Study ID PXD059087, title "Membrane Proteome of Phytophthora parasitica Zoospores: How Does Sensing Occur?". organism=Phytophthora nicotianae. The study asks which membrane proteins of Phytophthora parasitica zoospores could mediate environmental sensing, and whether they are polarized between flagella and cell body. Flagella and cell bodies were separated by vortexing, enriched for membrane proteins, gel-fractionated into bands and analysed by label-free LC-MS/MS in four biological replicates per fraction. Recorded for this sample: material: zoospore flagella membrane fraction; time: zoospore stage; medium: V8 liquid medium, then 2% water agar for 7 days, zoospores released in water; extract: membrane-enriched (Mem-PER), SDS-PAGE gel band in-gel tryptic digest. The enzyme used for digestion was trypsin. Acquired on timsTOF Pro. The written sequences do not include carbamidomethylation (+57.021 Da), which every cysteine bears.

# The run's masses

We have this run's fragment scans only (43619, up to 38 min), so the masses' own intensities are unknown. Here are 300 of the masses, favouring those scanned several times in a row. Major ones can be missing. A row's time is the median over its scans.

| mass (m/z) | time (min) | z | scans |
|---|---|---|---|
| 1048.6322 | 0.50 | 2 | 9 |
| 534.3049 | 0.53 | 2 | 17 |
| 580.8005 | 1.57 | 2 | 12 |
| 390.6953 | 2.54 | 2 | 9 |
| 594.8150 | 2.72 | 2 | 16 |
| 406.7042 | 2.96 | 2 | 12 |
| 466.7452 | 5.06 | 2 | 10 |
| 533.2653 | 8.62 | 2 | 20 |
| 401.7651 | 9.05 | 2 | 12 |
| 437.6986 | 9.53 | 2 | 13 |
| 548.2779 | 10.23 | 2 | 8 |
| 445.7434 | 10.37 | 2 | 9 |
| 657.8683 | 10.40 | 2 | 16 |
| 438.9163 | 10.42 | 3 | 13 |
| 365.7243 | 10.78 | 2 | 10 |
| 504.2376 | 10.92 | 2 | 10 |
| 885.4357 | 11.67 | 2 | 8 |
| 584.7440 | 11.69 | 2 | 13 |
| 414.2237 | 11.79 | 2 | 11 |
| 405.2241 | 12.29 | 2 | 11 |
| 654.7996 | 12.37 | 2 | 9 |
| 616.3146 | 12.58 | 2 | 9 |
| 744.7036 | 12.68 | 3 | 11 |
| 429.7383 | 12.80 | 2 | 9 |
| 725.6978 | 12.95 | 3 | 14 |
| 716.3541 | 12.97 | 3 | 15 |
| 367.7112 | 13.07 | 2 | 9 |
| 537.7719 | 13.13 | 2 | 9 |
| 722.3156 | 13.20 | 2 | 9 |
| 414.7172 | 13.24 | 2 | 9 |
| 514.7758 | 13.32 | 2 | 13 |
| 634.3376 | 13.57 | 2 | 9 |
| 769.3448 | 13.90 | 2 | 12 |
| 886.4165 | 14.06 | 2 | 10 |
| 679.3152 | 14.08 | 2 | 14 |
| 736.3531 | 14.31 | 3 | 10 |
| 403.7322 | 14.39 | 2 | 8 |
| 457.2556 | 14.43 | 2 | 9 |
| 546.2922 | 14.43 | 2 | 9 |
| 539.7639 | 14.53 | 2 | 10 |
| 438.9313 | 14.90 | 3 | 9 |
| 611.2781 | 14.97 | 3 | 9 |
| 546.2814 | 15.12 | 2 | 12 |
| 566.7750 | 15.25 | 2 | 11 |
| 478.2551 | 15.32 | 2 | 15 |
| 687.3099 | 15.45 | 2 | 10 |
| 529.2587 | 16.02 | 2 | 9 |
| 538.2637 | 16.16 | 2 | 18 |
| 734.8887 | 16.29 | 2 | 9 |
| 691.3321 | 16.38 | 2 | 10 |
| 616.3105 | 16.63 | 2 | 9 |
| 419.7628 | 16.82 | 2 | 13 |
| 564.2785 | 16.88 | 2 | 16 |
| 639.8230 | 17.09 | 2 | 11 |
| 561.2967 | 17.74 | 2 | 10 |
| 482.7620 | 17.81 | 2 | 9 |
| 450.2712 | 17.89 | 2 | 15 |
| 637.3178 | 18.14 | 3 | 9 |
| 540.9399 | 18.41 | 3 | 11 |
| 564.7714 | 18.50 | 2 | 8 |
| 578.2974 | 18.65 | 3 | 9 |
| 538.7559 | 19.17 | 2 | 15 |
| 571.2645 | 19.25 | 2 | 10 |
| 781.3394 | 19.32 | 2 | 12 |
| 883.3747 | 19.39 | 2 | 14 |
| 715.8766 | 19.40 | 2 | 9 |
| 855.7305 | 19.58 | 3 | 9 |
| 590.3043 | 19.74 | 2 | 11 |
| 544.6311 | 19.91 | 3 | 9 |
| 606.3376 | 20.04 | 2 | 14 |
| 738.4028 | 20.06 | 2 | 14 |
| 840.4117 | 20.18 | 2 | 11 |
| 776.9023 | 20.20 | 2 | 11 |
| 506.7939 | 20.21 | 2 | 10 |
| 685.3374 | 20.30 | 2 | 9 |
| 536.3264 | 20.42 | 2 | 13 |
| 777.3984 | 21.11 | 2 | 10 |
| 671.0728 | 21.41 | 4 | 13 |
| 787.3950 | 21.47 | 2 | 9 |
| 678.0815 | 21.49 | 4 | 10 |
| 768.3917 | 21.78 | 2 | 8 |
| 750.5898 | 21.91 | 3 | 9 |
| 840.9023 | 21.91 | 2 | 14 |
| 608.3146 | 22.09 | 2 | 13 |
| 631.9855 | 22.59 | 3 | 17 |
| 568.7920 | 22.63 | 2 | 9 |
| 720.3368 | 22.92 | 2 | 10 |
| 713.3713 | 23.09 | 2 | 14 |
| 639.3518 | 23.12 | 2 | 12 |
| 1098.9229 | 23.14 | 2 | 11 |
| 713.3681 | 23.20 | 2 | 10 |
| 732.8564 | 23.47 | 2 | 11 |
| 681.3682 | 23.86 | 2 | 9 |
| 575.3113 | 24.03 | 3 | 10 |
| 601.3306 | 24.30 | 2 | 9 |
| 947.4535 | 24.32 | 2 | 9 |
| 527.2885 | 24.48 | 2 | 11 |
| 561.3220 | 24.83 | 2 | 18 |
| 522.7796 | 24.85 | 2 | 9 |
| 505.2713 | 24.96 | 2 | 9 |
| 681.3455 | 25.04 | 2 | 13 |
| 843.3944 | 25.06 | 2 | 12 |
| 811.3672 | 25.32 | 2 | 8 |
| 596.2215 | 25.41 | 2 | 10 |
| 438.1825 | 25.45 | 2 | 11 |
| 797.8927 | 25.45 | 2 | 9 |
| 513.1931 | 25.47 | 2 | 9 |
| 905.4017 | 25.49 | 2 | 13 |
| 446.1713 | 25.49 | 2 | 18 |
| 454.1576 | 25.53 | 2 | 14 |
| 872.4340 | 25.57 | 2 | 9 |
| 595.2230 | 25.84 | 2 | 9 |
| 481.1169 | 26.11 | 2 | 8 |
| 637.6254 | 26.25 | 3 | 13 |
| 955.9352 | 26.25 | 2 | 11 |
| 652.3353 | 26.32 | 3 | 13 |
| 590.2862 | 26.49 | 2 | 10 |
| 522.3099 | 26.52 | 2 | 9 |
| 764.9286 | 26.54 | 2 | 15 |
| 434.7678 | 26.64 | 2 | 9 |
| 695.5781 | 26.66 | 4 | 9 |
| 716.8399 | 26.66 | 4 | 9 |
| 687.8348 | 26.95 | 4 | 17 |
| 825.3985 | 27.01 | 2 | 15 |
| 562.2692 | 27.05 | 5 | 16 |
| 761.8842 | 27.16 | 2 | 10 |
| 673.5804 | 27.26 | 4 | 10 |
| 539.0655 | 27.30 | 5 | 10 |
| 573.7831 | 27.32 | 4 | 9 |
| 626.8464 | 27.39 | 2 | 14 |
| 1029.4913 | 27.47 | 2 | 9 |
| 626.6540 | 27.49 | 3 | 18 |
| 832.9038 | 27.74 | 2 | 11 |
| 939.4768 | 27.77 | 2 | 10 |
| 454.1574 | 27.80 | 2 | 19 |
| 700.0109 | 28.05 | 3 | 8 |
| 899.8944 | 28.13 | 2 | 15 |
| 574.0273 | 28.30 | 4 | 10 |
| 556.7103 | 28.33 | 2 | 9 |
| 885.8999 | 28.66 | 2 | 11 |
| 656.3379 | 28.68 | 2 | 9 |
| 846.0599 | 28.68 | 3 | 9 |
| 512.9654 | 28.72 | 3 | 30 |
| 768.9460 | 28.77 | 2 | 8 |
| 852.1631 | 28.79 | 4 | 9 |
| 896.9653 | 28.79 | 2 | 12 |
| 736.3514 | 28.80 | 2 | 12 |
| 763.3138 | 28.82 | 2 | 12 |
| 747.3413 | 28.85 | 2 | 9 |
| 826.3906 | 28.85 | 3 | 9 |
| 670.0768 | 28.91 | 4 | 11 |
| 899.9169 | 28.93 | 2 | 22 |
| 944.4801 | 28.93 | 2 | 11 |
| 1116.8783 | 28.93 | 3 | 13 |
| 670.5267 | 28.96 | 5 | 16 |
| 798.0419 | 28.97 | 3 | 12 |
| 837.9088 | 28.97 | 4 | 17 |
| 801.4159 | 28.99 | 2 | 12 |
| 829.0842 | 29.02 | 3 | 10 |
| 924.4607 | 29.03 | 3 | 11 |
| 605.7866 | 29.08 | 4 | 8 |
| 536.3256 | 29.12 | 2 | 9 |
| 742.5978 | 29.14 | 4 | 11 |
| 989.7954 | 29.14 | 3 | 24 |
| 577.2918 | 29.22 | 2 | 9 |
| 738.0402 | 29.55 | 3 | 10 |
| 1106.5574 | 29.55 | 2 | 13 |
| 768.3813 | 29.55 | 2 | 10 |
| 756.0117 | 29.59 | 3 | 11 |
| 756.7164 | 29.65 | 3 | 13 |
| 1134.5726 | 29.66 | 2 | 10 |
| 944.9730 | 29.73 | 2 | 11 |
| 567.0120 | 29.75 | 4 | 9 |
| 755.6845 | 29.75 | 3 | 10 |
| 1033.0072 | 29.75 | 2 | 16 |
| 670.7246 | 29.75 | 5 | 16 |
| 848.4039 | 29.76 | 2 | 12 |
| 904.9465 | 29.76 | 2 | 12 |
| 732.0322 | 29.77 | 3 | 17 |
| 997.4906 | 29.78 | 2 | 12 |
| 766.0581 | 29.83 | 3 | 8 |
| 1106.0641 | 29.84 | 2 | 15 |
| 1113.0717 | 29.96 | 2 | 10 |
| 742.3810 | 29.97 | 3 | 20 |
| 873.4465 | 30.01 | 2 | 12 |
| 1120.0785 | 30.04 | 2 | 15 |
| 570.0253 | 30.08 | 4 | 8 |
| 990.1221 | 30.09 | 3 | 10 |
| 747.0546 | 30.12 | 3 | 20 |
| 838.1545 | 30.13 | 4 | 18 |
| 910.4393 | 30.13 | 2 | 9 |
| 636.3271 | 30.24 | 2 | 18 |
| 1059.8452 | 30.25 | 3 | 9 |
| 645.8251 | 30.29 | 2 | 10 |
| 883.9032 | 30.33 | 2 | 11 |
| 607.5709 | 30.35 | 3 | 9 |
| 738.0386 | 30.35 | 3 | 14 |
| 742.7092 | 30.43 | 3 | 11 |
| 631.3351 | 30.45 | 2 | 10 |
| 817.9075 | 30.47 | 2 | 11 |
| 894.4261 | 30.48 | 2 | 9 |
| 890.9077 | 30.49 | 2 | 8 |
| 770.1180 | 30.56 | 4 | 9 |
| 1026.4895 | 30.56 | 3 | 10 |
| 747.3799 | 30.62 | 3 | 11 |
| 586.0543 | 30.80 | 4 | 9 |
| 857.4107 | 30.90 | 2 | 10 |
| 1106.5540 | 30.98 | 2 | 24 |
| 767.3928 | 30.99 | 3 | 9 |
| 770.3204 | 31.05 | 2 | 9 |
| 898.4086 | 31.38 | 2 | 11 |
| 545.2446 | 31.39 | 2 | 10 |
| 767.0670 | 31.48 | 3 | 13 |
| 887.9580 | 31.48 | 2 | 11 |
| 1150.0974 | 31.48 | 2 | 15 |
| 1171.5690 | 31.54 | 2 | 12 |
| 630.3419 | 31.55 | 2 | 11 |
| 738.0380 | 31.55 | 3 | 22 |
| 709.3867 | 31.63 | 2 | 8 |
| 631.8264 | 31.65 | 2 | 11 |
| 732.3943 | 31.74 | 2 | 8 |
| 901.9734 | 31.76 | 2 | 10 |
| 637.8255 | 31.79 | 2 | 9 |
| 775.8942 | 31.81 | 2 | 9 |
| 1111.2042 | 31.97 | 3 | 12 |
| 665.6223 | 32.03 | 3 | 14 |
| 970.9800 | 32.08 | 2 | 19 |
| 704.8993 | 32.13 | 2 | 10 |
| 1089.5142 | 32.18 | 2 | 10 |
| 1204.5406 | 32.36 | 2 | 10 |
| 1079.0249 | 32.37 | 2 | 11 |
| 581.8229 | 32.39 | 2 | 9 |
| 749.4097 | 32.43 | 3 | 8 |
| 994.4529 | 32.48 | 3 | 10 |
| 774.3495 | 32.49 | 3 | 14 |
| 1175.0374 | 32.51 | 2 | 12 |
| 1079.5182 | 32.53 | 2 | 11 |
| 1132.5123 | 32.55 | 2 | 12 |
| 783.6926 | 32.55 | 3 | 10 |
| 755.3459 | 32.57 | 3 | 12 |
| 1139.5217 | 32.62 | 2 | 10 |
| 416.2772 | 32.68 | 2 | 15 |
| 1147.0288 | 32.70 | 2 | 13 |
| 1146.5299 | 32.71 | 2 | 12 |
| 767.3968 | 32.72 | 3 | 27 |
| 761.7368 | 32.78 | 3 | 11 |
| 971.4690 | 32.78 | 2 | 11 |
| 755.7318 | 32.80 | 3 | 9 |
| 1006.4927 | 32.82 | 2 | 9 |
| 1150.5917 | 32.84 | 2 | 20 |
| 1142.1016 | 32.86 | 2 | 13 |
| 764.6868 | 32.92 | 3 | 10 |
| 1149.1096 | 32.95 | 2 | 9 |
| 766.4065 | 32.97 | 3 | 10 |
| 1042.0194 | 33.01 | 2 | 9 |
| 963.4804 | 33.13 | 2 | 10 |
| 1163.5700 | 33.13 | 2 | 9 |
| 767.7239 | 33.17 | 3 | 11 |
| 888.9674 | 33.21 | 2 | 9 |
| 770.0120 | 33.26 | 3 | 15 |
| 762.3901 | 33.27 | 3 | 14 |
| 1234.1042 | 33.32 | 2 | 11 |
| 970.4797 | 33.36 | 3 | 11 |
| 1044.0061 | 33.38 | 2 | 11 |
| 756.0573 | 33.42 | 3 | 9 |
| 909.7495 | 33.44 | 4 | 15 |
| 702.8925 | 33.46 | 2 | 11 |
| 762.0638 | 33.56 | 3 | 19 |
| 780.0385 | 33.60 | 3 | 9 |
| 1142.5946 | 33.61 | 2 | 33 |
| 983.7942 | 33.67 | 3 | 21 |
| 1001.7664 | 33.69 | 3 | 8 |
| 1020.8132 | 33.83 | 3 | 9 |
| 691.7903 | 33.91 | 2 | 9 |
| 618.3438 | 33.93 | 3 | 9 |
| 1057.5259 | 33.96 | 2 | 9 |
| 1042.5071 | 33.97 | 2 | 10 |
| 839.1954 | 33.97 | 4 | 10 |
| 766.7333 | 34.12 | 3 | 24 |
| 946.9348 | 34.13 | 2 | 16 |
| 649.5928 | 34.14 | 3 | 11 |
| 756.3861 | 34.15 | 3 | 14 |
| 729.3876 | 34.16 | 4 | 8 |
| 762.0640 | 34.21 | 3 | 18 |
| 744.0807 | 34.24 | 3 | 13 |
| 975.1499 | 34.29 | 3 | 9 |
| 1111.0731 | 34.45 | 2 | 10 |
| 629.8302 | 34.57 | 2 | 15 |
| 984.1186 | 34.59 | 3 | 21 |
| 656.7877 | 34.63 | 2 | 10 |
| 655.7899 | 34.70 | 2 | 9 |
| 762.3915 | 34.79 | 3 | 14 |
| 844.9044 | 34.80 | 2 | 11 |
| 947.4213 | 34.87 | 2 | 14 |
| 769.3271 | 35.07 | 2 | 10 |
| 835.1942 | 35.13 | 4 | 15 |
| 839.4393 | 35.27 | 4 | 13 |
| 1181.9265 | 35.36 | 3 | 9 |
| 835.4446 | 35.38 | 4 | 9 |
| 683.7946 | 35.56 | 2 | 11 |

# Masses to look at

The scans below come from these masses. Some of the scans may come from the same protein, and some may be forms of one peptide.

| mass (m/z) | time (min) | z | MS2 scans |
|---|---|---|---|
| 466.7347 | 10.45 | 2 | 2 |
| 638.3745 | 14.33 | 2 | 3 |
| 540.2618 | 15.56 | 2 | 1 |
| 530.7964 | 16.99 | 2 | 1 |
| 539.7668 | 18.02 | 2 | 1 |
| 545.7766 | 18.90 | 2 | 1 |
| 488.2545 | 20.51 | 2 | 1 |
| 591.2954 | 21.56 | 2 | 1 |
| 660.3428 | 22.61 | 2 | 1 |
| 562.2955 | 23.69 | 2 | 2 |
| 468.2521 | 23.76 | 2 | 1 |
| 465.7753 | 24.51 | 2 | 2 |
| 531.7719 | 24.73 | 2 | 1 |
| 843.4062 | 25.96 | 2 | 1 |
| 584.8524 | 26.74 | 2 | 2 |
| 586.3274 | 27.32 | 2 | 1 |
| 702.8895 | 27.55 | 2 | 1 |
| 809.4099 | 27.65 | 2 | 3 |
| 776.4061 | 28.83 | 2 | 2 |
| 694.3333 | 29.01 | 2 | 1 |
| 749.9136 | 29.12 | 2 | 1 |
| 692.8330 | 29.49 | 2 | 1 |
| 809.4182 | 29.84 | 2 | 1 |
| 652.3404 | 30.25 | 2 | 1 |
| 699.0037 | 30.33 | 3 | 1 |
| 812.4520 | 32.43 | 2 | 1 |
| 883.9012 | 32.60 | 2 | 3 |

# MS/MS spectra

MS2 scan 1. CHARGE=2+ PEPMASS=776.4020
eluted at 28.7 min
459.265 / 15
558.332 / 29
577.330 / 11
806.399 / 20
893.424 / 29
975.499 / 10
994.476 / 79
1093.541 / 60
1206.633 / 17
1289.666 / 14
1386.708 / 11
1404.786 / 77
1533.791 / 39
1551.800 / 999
Proposed peptides:
1. FPTLVTSNDSLTEK [very likely]
Ion assignments: parent at 1551.800, y9 at 994.476, y10 at 1093.541, b5 at 558.332, y8 at 893.424, y7 at 806.399, y11 at 1206.633, b4 at 459.265, y12-H2O at 1289.666, y13-H2O at 1386.708, y5 at 577.330, b9 at 975.499

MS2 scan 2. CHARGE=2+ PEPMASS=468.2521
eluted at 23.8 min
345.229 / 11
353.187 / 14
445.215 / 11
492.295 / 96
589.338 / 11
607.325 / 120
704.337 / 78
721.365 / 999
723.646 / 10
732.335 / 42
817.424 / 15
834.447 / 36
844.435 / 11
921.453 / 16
Proposed peptides:
1. TINDFLGR [near certain]
Ion assignments: y6 at 721.365, y5 at 607.325, y4 at 492.295, y6-NH3 at 704.337, y7 at 834.447, y7-NH3 at 817.424, y3 at 345.229

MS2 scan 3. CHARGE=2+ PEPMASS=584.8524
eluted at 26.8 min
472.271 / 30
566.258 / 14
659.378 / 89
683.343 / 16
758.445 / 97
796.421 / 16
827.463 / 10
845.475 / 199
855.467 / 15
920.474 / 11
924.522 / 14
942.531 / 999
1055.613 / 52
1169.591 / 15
Proposed peptides:
1. ILPSVGNEVLK [near certain]
Ion assignments: y9 at 942.531, y8 at 845.475, y7 at 758.445, y6 at 659.378, y10 at 1055.613, y9-H2O at 924.522, y8-H2O at 827.463

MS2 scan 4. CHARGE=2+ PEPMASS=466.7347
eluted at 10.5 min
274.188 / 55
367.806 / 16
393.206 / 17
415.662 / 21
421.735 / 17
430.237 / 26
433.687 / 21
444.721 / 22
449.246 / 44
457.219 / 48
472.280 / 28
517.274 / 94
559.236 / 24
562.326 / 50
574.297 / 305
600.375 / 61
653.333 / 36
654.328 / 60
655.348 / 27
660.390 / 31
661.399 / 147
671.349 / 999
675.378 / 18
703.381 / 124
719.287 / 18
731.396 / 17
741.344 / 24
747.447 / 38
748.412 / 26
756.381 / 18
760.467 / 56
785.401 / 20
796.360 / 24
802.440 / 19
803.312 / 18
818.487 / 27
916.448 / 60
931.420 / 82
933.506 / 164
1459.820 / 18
Proposed peptides:
1. FNPGGADVR [near certain]
Ion assignments: y7 at 671.349, y6 at 574.297, y5 at 517.274, y7-NH3 at 654.328, y2 at 274.188, y7-H2O at 653.333, y8 at 785.401

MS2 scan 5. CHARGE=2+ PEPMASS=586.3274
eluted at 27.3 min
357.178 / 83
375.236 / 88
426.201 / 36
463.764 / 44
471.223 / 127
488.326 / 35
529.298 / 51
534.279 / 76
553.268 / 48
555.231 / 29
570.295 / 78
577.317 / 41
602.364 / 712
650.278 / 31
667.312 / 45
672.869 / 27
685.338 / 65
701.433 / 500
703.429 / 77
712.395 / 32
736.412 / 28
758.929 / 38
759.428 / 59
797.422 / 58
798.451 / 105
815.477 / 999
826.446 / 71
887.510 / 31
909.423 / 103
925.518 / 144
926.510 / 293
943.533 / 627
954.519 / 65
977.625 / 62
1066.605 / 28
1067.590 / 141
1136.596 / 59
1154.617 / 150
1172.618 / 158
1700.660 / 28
Proposed peptides:
1. DLQNVNISLR [near certain]
Ion assignments: y7 at 815.477, y5 at 602.364, y8 at 943.533, y6 at 701.433, y8-NH3 at 926.510, y8-H2O at 925.518, b4 at 471.223, y7-NH3 at 798.451, y3 at 375.236, b3 at 357.178, b5 at 570.295, b7 at 797.422, b5-NH3 at 553.268, b6-NH3 at 667.312, y8-NH3²⁺ at 463.764, parent-H2O²⁺ at 577.317, y4 at 488.326

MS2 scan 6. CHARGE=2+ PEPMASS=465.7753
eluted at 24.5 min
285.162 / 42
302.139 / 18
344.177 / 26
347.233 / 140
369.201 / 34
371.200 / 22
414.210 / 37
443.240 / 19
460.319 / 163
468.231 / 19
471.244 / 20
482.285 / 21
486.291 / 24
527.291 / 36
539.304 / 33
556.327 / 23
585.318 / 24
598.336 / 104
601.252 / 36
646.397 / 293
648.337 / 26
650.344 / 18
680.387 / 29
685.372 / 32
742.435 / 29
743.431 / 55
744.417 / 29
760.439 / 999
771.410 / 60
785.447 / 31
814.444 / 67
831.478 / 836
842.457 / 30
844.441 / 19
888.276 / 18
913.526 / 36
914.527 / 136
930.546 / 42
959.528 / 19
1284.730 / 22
Proposed peptides:
1. VANWILSK [near certain]
Ion assignments: y6 at 760.439, y7 at 831.478, y5 at 646.397, y4 at 460.319, y3 at 347.233, y7-NH3 at 814.444, b3 at 285.162, parent at 930.546, y6-H2O at 742.435, b6-NH3 at 680.387, b4 at 471.244

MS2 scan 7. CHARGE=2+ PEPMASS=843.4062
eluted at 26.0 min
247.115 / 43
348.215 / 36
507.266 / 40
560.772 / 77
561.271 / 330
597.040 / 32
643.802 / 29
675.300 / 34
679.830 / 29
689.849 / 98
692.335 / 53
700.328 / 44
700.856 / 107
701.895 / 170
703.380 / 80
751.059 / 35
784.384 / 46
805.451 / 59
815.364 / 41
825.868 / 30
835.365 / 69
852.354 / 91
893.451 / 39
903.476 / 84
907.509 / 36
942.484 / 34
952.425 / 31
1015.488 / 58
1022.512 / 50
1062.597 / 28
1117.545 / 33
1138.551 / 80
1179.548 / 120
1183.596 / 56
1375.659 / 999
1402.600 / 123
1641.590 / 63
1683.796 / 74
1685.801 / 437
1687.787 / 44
Proposed peptides:
1. FYPVEM(ox)SPTLSAAEK [toss-up]
Ion assignments: y13 at 1375.659, parent at 1685.801, y11 at 1179.548, b7-H2O at 852.354, y9 at 903.476, b4 at 507.266, y13-NH3²⁺ at 679.830

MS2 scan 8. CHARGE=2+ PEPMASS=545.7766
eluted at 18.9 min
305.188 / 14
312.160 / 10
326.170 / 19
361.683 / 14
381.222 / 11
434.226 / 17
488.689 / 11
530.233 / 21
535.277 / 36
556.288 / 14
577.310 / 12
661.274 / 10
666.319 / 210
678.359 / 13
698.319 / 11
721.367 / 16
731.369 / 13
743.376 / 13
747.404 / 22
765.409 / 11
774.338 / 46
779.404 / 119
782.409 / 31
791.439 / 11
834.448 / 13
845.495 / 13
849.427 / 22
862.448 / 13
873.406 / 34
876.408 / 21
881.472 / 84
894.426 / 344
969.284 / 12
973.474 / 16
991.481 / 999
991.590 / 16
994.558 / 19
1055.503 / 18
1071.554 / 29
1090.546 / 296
Proposed peptides:
1. VPDLMTTDAK [near certain]
Ion assignments: y9 at 991.481, y8 at 894.426, y6 at 666.319, y7 at 779.404, y5 at 535.277, b8 at 873.406, y8-H2O at 876.408, y4 at 434.226, y9-H2O at 973.474, b5 at 556.288, b3 at 312.160

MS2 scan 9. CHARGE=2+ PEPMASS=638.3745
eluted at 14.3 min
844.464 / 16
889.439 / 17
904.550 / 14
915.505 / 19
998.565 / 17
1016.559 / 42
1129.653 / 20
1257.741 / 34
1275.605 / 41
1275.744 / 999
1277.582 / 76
Proposed peptides:
1. TNRPIYVATIK [very likely]
Ion assignments: parent at 1275.744, b9 at 1016.559, b10 at 1129.653, b8 at 915.505, b7 at 844.464, y8 at 904.550

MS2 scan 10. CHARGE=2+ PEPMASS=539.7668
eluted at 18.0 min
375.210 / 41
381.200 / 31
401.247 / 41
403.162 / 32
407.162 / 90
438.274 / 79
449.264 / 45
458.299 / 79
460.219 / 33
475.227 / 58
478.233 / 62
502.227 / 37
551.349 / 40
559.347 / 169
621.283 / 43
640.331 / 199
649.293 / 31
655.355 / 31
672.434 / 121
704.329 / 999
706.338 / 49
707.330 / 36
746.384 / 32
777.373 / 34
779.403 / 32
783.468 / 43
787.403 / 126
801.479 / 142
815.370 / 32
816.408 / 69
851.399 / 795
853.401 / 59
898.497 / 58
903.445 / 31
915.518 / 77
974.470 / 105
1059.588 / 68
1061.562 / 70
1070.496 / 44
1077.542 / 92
Proposed peptides:
1. NIFPESPM(ox)K [very likely]
Ion assignments: y6 at 704.329, y7 at 851.399, y6-CH4SO at 640.331, y7-CH4SO at 787.403, y4 at 478.233, b3 at 375.210, y4-H2O at 460.219

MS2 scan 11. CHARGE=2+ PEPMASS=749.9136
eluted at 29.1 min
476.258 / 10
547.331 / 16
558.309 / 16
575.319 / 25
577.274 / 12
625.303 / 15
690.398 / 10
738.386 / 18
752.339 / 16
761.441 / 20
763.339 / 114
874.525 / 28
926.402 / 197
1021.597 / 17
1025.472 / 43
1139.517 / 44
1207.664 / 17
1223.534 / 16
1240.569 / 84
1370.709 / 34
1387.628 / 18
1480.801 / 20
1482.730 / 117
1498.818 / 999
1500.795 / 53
Proposed peptides: unknown

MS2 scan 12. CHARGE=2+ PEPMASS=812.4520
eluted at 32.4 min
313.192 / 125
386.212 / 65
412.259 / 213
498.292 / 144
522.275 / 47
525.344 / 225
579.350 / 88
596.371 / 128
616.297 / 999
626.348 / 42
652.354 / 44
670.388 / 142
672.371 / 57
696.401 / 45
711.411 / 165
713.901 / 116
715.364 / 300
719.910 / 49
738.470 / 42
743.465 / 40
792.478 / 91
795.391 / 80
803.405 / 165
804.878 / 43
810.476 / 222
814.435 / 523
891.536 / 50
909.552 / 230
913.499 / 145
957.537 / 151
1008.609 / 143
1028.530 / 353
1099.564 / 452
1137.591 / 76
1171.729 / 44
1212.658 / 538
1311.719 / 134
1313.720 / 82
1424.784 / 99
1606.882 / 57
Proposed peptides:
1. AQLVLADVVVPNEEK [near certain]
Ion assignments: y5 at 616.297, y11 at 1212.658, y7 at 814.435, y10 at 1099.564, y9 at 1028.530, y6 at 715.364, b9 at 909.552, b5 at 525.344, b8 at 810.476, b4 at 412.259, b7 at 711.411, y8 at 913.499, b10 at 1008.609, y12 at 1311.719, b6 at 596.371, b3 at 313.192, y13 at 1424.784, b6-NH3 at 579.350, b9-H2O at 891.536

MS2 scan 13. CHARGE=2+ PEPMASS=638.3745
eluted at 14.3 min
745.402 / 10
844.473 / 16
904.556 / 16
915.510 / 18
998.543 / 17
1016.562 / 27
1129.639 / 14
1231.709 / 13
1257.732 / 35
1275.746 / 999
Same precursor as scan 9 and at about the same time. Recurring here: that scan's b7, b8, b9, b10 and y8.
Proposed peptides:
1. TNRPIYVATIK [very likely]
Ion assignments: parent at 1275.746, b9 at 1016.562, b8 at 915.510, b9-H2O at 998.543, y8 at 904.556, b7 at 844.473, b10 at 1129.639, b6 at 745.402

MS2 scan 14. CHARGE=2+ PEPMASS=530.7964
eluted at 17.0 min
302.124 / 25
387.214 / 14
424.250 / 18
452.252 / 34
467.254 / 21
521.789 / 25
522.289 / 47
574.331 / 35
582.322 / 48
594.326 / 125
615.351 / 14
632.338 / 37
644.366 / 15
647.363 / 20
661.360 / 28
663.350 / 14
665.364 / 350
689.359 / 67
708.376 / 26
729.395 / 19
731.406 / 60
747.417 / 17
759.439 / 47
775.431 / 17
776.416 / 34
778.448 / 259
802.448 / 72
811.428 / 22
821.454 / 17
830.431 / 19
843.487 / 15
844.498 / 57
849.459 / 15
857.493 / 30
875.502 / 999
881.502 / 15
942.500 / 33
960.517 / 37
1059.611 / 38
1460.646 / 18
Proposed peptides:
1. GQPLAAAGTFK [near certain]
Ion assignments: y9 at 875.502, y7 at 665.364, y8 at 778.448, y6 at 594.326, y4 at 452.252, y9-H2O at 857.493, parent-H2O²⁺ at 521.789

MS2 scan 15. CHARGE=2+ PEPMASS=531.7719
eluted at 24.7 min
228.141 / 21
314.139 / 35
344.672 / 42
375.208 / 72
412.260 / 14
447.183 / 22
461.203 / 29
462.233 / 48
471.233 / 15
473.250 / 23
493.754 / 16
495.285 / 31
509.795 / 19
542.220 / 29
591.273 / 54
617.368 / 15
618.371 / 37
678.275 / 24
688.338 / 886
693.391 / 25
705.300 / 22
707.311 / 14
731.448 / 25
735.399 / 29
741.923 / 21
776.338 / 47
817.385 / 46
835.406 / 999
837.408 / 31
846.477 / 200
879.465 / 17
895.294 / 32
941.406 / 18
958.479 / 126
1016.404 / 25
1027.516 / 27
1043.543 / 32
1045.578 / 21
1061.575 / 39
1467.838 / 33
Relative to scan 10, this peptide measures about 15.99 Da lighter. The peaks in common include scan 10's b3. Moved by the same mass: scan 10's y4 to 462.233, y7 to 835.406.
Proposed peptides:
1. NIFPESPMK [near certain]
Ion assignments: y7 at 835.406, b6 at 688.338, b3 at 375.208, y5 at 591.273, y4 at 462.233, y7-H2O at 817.385, y6²⁺ at 344.672, int. PES at 314.139, int. FPES at 461.203

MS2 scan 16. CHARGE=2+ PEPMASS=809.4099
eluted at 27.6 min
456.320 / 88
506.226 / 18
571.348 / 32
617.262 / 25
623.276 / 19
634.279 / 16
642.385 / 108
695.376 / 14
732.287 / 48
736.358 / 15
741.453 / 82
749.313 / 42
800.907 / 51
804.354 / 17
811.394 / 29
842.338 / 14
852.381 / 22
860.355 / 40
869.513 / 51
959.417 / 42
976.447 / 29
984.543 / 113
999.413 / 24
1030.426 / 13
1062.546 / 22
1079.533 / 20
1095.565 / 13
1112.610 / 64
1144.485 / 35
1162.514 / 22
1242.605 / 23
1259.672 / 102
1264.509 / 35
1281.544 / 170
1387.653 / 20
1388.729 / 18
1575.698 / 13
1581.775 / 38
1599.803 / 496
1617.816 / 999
Proposed peptides:
1. QTEFQDQVADPLVK [near certain]
Ion assignments: parent at 1617.816, y9 at 984.543, y6 at 642.385, y11 at 1259.672, y4 at 456.320, y7 at 741.453, y10 at 1112.610, y8 at 869.513, parent-NH3²⁺ at 800.907, b6-NH3 at 732.287, b6 at 749.313, b8-NH3 at 959.417, b7-NH3 at 860.355, b10-H2O at 1144.485, y5 at 571.348, b8 at 976.447, b5-NH3 at 617.262, b10 at 1162.514, y12 at 1388.729, b4 at 506.226, b5 at 634.279, y10-NH3 at 1095.565

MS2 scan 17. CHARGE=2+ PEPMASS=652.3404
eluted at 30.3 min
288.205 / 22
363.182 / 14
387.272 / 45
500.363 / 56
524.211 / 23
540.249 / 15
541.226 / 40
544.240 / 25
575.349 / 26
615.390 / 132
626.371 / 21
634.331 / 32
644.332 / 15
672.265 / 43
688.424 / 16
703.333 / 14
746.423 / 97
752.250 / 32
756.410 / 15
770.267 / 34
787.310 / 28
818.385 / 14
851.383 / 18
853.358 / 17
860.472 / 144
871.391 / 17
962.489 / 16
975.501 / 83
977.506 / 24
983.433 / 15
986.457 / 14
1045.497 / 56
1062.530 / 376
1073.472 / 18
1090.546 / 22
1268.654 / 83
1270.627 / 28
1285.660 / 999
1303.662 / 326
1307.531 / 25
Proposed peptides:
1. QLSDNMDLVLR [near certain]
Ion assignments: y9 at 1062.530, y7 at 860.472, y5 at 615.390, y6 at 746.423, y8 at 975.501, y4 at 500.363, y9-NH3 at 1045.497, y3 at 387.272, b6-NH3 at 672.265, b5-NH3 at 541.226, b7-NH3 at 787.310, y2 at 288.205, b5-H2O at 540.249

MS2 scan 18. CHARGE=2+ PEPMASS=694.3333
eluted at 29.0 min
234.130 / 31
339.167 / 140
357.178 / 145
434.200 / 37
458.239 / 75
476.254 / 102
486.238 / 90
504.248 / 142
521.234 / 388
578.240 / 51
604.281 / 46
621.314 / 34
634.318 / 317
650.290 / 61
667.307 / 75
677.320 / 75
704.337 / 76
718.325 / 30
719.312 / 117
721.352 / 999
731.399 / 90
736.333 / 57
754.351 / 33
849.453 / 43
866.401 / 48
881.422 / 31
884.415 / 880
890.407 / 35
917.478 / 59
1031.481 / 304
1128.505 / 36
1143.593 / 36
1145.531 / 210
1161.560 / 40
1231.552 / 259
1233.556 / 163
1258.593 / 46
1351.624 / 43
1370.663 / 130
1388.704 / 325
Proposed peptides:
1. ELNFYSISSDGR [near certain]
Ion assignments: y7 at 721.352, y8 at 884.415, y5 at 521.234, y6 at 634.318, y9 at 1031.481, y10 at 1145.531, b3 at 357.178, b4 at 504.248, b3-H2O at 339.167, a4 at 476.254, b4-H2O at 486.238, b5 at 667.307, b5-NH3 at 650.290, b6-H2O at 736.333, y8-H2O at 866.401, y11 at 1258.593, y4 at 434.200, y10-NH3 at 1128.505, b6 at 754.351

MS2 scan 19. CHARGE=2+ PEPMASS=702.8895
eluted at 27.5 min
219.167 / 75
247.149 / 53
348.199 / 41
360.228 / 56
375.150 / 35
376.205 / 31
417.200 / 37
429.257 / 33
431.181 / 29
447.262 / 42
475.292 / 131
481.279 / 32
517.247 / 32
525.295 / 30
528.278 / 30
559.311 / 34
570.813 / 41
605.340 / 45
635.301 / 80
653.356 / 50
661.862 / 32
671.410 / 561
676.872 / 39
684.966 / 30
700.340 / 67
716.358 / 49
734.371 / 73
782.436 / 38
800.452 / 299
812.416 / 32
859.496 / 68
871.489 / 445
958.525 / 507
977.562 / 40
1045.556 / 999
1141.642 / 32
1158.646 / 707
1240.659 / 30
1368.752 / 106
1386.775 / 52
Proposed peptides:
1. VFLSSAEPVQSLK [near certain]
Ion assignments: y10 at 1045.556, y11 at 1158.646, y6 at 671.410, y9 at 958.525, y8 at 871.489, y7 at 800.452, y4 at 475.292, b7 at 734.371, b3 at 360.228, b2 at 247.149, y12²⁺ at 653.356, b7-H2O at 716.358, b6 at 605.340, b4 at 447.262, y11-H2O²⁺ at 570.813, y7-H2O at 782.436, int. SSAE at 375.150, b4-H2O at 429.257, b12-H2O at 1240.659

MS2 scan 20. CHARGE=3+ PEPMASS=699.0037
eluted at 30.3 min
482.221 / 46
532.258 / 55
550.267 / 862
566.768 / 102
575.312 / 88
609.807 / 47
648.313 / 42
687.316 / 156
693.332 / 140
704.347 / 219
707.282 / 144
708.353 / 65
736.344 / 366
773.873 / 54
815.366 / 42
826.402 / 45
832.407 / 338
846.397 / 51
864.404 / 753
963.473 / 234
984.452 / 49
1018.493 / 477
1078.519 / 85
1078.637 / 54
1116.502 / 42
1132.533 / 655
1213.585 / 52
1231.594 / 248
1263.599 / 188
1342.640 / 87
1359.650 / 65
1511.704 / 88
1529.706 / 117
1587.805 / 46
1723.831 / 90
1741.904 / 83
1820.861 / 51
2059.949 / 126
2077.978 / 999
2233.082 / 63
Proposed peptides:
1. HTDPVWQVNWQEEDLAK [near certain]
Ion assignments: b5 at 550.267, b7 at 864.404, y9 at 1132.533, y8 at 1018.493, b6 at 736.344, y7 at 832.407, y10 at 1231.594, b8 at 963.473, y6 at 704.347, b10 at 1263.599, y6-NH3 at 687.316, parent-NH3³⁺ at 693.332, y9²⁺ at 566.768, y14-H2O at 1723.831, y5 at 575.312, y11-NH3 at 1342.640, y11 at 1359.650, a6 at 708.353, b5-H2O at 532.258, y10-H2O at 1213.585, b7-H2O at 846.397, y7-NH3 at 815.366

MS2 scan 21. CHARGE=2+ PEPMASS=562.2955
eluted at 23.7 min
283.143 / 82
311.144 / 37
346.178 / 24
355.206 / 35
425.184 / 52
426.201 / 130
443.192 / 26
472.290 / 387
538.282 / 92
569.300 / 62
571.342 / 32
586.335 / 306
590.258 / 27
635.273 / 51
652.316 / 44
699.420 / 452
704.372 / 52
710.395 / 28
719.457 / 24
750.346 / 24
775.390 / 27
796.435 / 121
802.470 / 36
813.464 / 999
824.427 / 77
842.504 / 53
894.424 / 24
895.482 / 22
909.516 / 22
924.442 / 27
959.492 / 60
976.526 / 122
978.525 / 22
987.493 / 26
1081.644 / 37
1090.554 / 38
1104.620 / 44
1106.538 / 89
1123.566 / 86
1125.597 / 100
Proposed peptides:
1. FYNLNPVTR [very likely]
Ion assignments: y7 at 813.464, y6 at 699.420, y4 at 472.290, y5 at 586.335, y8 at 976.526, y7-NH3 at 796.435, a2 at 283.143, y5-NH3 at 569.300, y8-NH3 at 959.492, b3 at 425.184, b5 at 652.316, b2 at 311.144

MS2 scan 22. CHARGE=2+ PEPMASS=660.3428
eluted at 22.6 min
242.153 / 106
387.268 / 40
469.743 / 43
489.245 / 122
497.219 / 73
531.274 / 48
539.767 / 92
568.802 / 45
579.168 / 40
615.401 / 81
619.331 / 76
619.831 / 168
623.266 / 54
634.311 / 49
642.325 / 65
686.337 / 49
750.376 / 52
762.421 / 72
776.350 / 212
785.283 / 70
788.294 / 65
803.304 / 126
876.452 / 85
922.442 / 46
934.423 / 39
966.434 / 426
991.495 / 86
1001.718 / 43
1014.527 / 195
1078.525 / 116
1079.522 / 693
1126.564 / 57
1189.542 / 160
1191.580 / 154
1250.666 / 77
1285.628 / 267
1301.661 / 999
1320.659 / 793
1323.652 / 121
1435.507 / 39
Against scan 17, this peptide measures about 16.00 Da heavier. The peaks in common include that scan's y3. Moved by the same mass: scan 17's y6 to 762.421, y8 to 991.495, y9 to 1078.525.
Proposed peptides:
1. QLSDNM(ox)DLVLR [very likely]
Ion assignments: y9-CH4SO at 1014.527, y9 at 1078.525, b2 at 242.153, y9²⁺ at 539.767, y8 at 991.495, y7 at 876.452, y6 at 762.421, y3 at 387.268

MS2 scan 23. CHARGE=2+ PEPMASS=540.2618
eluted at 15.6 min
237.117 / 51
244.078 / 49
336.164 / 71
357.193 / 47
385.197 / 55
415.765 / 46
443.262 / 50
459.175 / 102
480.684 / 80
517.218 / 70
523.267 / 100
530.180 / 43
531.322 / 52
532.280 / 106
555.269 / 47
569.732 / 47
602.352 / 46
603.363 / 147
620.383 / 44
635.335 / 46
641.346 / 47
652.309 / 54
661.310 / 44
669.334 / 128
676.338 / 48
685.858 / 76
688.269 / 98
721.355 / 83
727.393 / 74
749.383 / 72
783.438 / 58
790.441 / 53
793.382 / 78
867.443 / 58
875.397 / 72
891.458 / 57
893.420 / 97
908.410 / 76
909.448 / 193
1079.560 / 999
Proposed peptides: unknown

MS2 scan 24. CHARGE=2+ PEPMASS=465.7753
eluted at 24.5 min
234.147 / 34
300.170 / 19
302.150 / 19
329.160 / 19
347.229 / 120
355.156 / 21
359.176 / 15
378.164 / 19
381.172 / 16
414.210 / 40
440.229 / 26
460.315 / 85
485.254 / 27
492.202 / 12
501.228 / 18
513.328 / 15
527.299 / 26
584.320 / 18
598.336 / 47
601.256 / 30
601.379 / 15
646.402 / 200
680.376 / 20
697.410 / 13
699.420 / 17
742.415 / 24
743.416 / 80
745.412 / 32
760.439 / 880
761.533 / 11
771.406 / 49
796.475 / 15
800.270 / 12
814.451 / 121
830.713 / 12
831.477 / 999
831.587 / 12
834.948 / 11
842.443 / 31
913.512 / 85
The same precursor as scan 6 and at about the same time. The peaks in common include that scan's y3, y4, y5, y6 and y7.
Proposed peptides:
1. VANWILSK [near certain]
Ion assignments: y7 at 831.477, y6 at 760.439, y5 at 646.402, y7-NH3 at 814.451, y3 at 347.229, y4 at 460.315, y6-NH3 at 743.416, y2 at 234.147, int. ANWI at 485.254, int. NWIL at 527.299, y6-H2O at 742.415, b6-NH3 at 680.376, int. WI at 300.170, b5 at 584.320, b6 at 697.410

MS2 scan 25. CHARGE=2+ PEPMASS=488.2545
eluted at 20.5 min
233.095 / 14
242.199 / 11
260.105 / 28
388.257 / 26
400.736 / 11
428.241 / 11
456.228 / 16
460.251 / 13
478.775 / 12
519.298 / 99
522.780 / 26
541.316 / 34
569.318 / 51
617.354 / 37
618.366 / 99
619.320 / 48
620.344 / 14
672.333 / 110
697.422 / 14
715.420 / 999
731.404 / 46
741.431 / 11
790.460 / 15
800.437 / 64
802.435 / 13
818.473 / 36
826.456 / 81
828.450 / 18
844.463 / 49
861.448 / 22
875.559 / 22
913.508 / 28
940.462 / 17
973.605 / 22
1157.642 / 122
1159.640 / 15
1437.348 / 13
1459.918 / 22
Proposed peptides:
1. MEPVMQLK [near certain]
Ion assignments: y6 at 715.420, y5 at 618.366, y4 at 519.298, y7-H2O at 826.456, int. PVMQL at 569.318, y7 at 844.463, int. MQ at 260.105, y3 at 388.257, int. PVMQ at 456.228, a2 at 233.095

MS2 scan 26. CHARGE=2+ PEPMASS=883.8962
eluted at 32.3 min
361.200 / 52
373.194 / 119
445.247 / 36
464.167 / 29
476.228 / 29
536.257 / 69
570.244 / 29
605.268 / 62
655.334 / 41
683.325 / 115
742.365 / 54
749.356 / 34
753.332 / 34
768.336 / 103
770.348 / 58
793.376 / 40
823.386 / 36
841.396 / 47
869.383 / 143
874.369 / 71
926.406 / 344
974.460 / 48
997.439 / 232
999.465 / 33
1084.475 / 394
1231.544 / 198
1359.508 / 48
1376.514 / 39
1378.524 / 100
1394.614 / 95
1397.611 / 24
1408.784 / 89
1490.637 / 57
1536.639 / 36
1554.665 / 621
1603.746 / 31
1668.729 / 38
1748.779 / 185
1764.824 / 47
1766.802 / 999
Proposed peptides:
1. VICYFSAGTYEDWR [near certain]
Ion assignments: parent at 1766.802, y9 at 1084.475, y7 at 926.406, y8 at 997.439, y10 at 1231.544, y6 at 869.383, b3 at 373.194, b5 at 683.325, y5 at 768.336, y11 at 1394.614, b4 at 536.257, y4 at 605.268, y2 at 361.200, b7 at 841.396, a5 at 655.334, y12-H2O at 1536.639, b7-H2O at 823.386, b9 at 999.465, y3 at 476.228

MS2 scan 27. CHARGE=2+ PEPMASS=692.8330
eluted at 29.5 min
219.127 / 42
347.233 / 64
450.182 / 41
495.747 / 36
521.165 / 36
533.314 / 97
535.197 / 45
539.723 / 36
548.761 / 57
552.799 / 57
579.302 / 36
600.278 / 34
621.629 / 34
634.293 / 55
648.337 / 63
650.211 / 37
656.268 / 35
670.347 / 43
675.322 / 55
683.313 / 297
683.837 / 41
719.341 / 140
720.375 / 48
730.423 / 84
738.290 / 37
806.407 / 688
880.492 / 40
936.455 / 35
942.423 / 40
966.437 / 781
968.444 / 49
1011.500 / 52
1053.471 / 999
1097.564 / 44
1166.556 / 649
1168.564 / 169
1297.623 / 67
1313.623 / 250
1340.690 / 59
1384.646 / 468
Proposed peptides:
1. AFLSCSADWTVK [near certain]
Ion assignments: y9 at 1053.471, y8 at 966.437, y7 at 806.407, y10 at 1166.556, y11 at 1313.623, y4 at 533.314, y3 at 347.233, y5 at 648.337

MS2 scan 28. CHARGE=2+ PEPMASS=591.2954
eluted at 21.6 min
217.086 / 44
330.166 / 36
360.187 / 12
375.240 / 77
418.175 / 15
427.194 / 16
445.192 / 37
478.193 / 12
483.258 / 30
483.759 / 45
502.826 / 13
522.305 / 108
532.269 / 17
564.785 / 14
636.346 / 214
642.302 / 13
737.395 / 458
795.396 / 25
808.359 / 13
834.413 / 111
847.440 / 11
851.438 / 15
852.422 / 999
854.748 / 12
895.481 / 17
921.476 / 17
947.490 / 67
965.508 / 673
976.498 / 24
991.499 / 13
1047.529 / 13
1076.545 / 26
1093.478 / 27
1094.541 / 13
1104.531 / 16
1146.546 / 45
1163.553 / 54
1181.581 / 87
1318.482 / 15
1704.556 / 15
Proposed peptides:
1. SEIDTNFTVR [near certain]
Ion assignments: y7 at 852.422, y8 at 965.508, y6 at 737.395, y5 at 636.346, y7-H2O at 834.413, y4 at 522.305, parent at 1181.581, y3 at 375.240, y8-H2O at 947.490, b2 at 217.086, b4 at 445.192, b3 at 330.166, y8²⁺ at 483.258, y9-H2O at 1076.545, y9 at 1094.541, int. DTNF at 478.193

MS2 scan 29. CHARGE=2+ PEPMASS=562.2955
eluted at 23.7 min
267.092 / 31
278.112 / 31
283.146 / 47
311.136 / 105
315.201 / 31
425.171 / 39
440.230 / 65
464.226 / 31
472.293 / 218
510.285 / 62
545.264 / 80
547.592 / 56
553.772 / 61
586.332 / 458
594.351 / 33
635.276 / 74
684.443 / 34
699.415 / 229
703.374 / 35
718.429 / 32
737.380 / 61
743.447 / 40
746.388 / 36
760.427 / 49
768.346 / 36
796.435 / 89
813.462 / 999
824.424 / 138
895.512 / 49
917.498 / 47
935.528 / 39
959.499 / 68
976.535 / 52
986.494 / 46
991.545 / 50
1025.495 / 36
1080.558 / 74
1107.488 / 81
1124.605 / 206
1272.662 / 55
Same precursor as scan 21 and at about the same time. Recurring here: scan 21's b2, y4, y5, y6, y7 and y8.
Proposed peptides:
1. FYNLNPVTR [very likely]
Ion assignments: y7 at 813.462, y5 at 586.332, y6 at 699.415, y4 at 472.293, b2 at 311.136, y7-NH3 at 796.435, b5-NH3 at 635.276, y8-NH3 at 959.499, y8 at 976.535, a2 at 283.146, int. YN at 278.112

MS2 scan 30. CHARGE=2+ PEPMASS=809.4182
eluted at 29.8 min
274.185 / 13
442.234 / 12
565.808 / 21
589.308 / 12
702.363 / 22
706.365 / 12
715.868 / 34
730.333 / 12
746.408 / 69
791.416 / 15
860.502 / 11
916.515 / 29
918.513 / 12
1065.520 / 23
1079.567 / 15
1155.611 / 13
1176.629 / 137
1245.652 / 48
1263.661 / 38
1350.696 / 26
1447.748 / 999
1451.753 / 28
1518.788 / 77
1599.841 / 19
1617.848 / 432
Proposed peptides:
1. VAPSSPYGITLEEVR [very likely]
Ion assignments: y13 at 1447.748, parent at 1617.848, y10 at 1176.629, y14 at 1518.788, y6 at 746.408, y11-H2O at 1245.652, y11 at 1263.661, y13-NH3²⁺ at 715.868, y8 at 916.515, y12 at 1350.696, y9 at 1079.567, y2 at 274.185, b5 at 442.234

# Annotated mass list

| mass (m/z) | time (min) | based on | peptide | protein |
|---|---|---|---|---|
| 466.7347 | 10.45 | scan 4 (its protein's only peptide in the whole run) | FNPGGADVR | Phospholipid:diacylglycerol acyltransferase (W2MZ96) (rests on one peptide) |
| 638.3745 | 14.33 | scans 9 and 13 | TNRPIYVATIK | Uncharacterized protein (W2KIY7) |
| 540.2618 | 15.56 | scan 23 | unassigned | - |
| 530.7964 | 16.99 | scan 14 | GQPLAAAGTFK | C2 domain-containing protein (W2G8V8) |
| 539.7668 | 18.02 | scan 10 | NIFPESPM(ox)K | Calcium-transporting ATPase (W2LHJ7) |
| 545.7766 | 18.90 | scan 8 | VPDLMTTDAK | C2 domain-containing protein (W2G8V8) |
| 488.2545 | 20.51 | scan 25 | MEPVMQLK | Uncharacterized protein (W2KIY7) |
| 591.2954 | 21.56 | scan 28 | SEIDTNFTVR | Calcium-transporting ATPase (W2LHJ7) |
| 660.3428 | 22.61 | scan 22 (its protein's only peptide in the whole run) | QLSDNM(ox)DLVLR | Golgin subfamily A member 7/ERF4 domain-containing protein (W2INU6) (rests on one peptide) |
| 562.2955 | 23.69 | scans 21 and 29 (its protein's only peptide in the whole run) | FYNLNPVTR | GAF domain-containing protein (W2GX88) (rests on one peptide) |
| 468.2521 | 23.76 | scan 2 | TINDFLGR | C2 domain-containing protein (W2G8V8) |
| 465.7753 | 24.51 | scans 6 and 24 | VANWILSK | Uncharacterized protein (W2KIY7) |
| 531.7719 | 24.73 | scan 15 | NIFPESPMK | Calcium-transporting ATPase (W2LHJ7) |
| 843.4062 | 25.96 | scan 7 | FYPVEM(ox)SPTLSAAEK (uncertain) | 5'-nucleotidase (A0A0W8C3L3), if the peptide is right |
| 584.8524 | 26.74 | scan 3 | ILPSVGNEVLK | Prohibitin (W2L9X5) |
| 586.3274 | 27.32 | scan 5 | DLQNVNISLR | Prohibitin (W2L9X5) |
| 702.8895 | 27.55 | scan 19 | VFLSSAEPVQSLK | PB1 domain-containing protein (W2K415) |
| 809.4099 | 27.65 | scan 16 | QTEFQDQVADPLVK | PB1 domain-containing protein (W2K415) |
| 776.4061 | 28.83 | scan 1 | FPTLVTSNDSLTEK | Ribosomal protein (W2N8J6) |
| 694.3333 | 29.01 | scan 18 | ELNFYSISSDGR | Uncharacterized protein (W2KIY7) |
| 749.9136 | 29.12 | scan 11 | unassigned | - |
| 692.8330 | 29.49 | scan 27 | AFLSCSADWTVK | Uncharacterized protein (W2KIY7) |
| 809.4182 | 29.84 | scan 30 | VAPSSPYGITLEEVR | Calcium-transporting ATPase (W2LHJ7) |
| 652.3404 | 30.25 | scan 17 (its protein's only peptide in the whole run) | QLSDNMDLVLR | Golgin subfamily A member 7/ERF4 domain-containing protein (W2INU6) (rests on one peptide) |
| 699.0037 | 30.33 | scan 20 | HTDPVWQVNWQEEDLAK | Uncharacterized protein (W2KIY7) |
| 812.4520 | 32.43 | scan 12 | AQLVLADVVVPNEEK | C2 domain-containing protein (W2G8V8) |
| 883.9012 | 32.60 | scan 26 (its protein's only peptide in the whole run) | VICYFSAGTYEDWR | Acyl-coenzyme A oxidase (A0A0W8DIL1) (rests on one peptide) |

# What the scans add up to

- Scans 2, 8, 12 and 14: 4 peptides of C2 domain-containing protein (L915_14667, W2G8V8). These scans cover residues 50-60, 133-142 and 239-261 of its 881 residues.
- Scans 3 and 5: 2 peptides of Prohibitin (AM587_10017771, W2L9X5). These scans cover residues 84-93 and 118-128 of its 275 residues.
- Scans 6, 9, 13, 18, 20, 24, 25 and 27: 6 peptides of Uncharacterized protein (L917_15235, W2KIY7). These scans cover residues 447-457, 461-497, 502-509 and 585-596 of its 750 residues.
- Scans 10, 15, 28 and 30: 3 peptides of Calcium-transporting ATPase (L914_06370, W2LHJ7). These scans cover residues 33-47, 86-95 and 102-110 of its 1040 residues.
- Scans 16 and 19: 2 peptides of PB1 domain-containing protein (L917_20156, W2K415). These scans cover residues 72-84 and 92-105 of its 282 residues.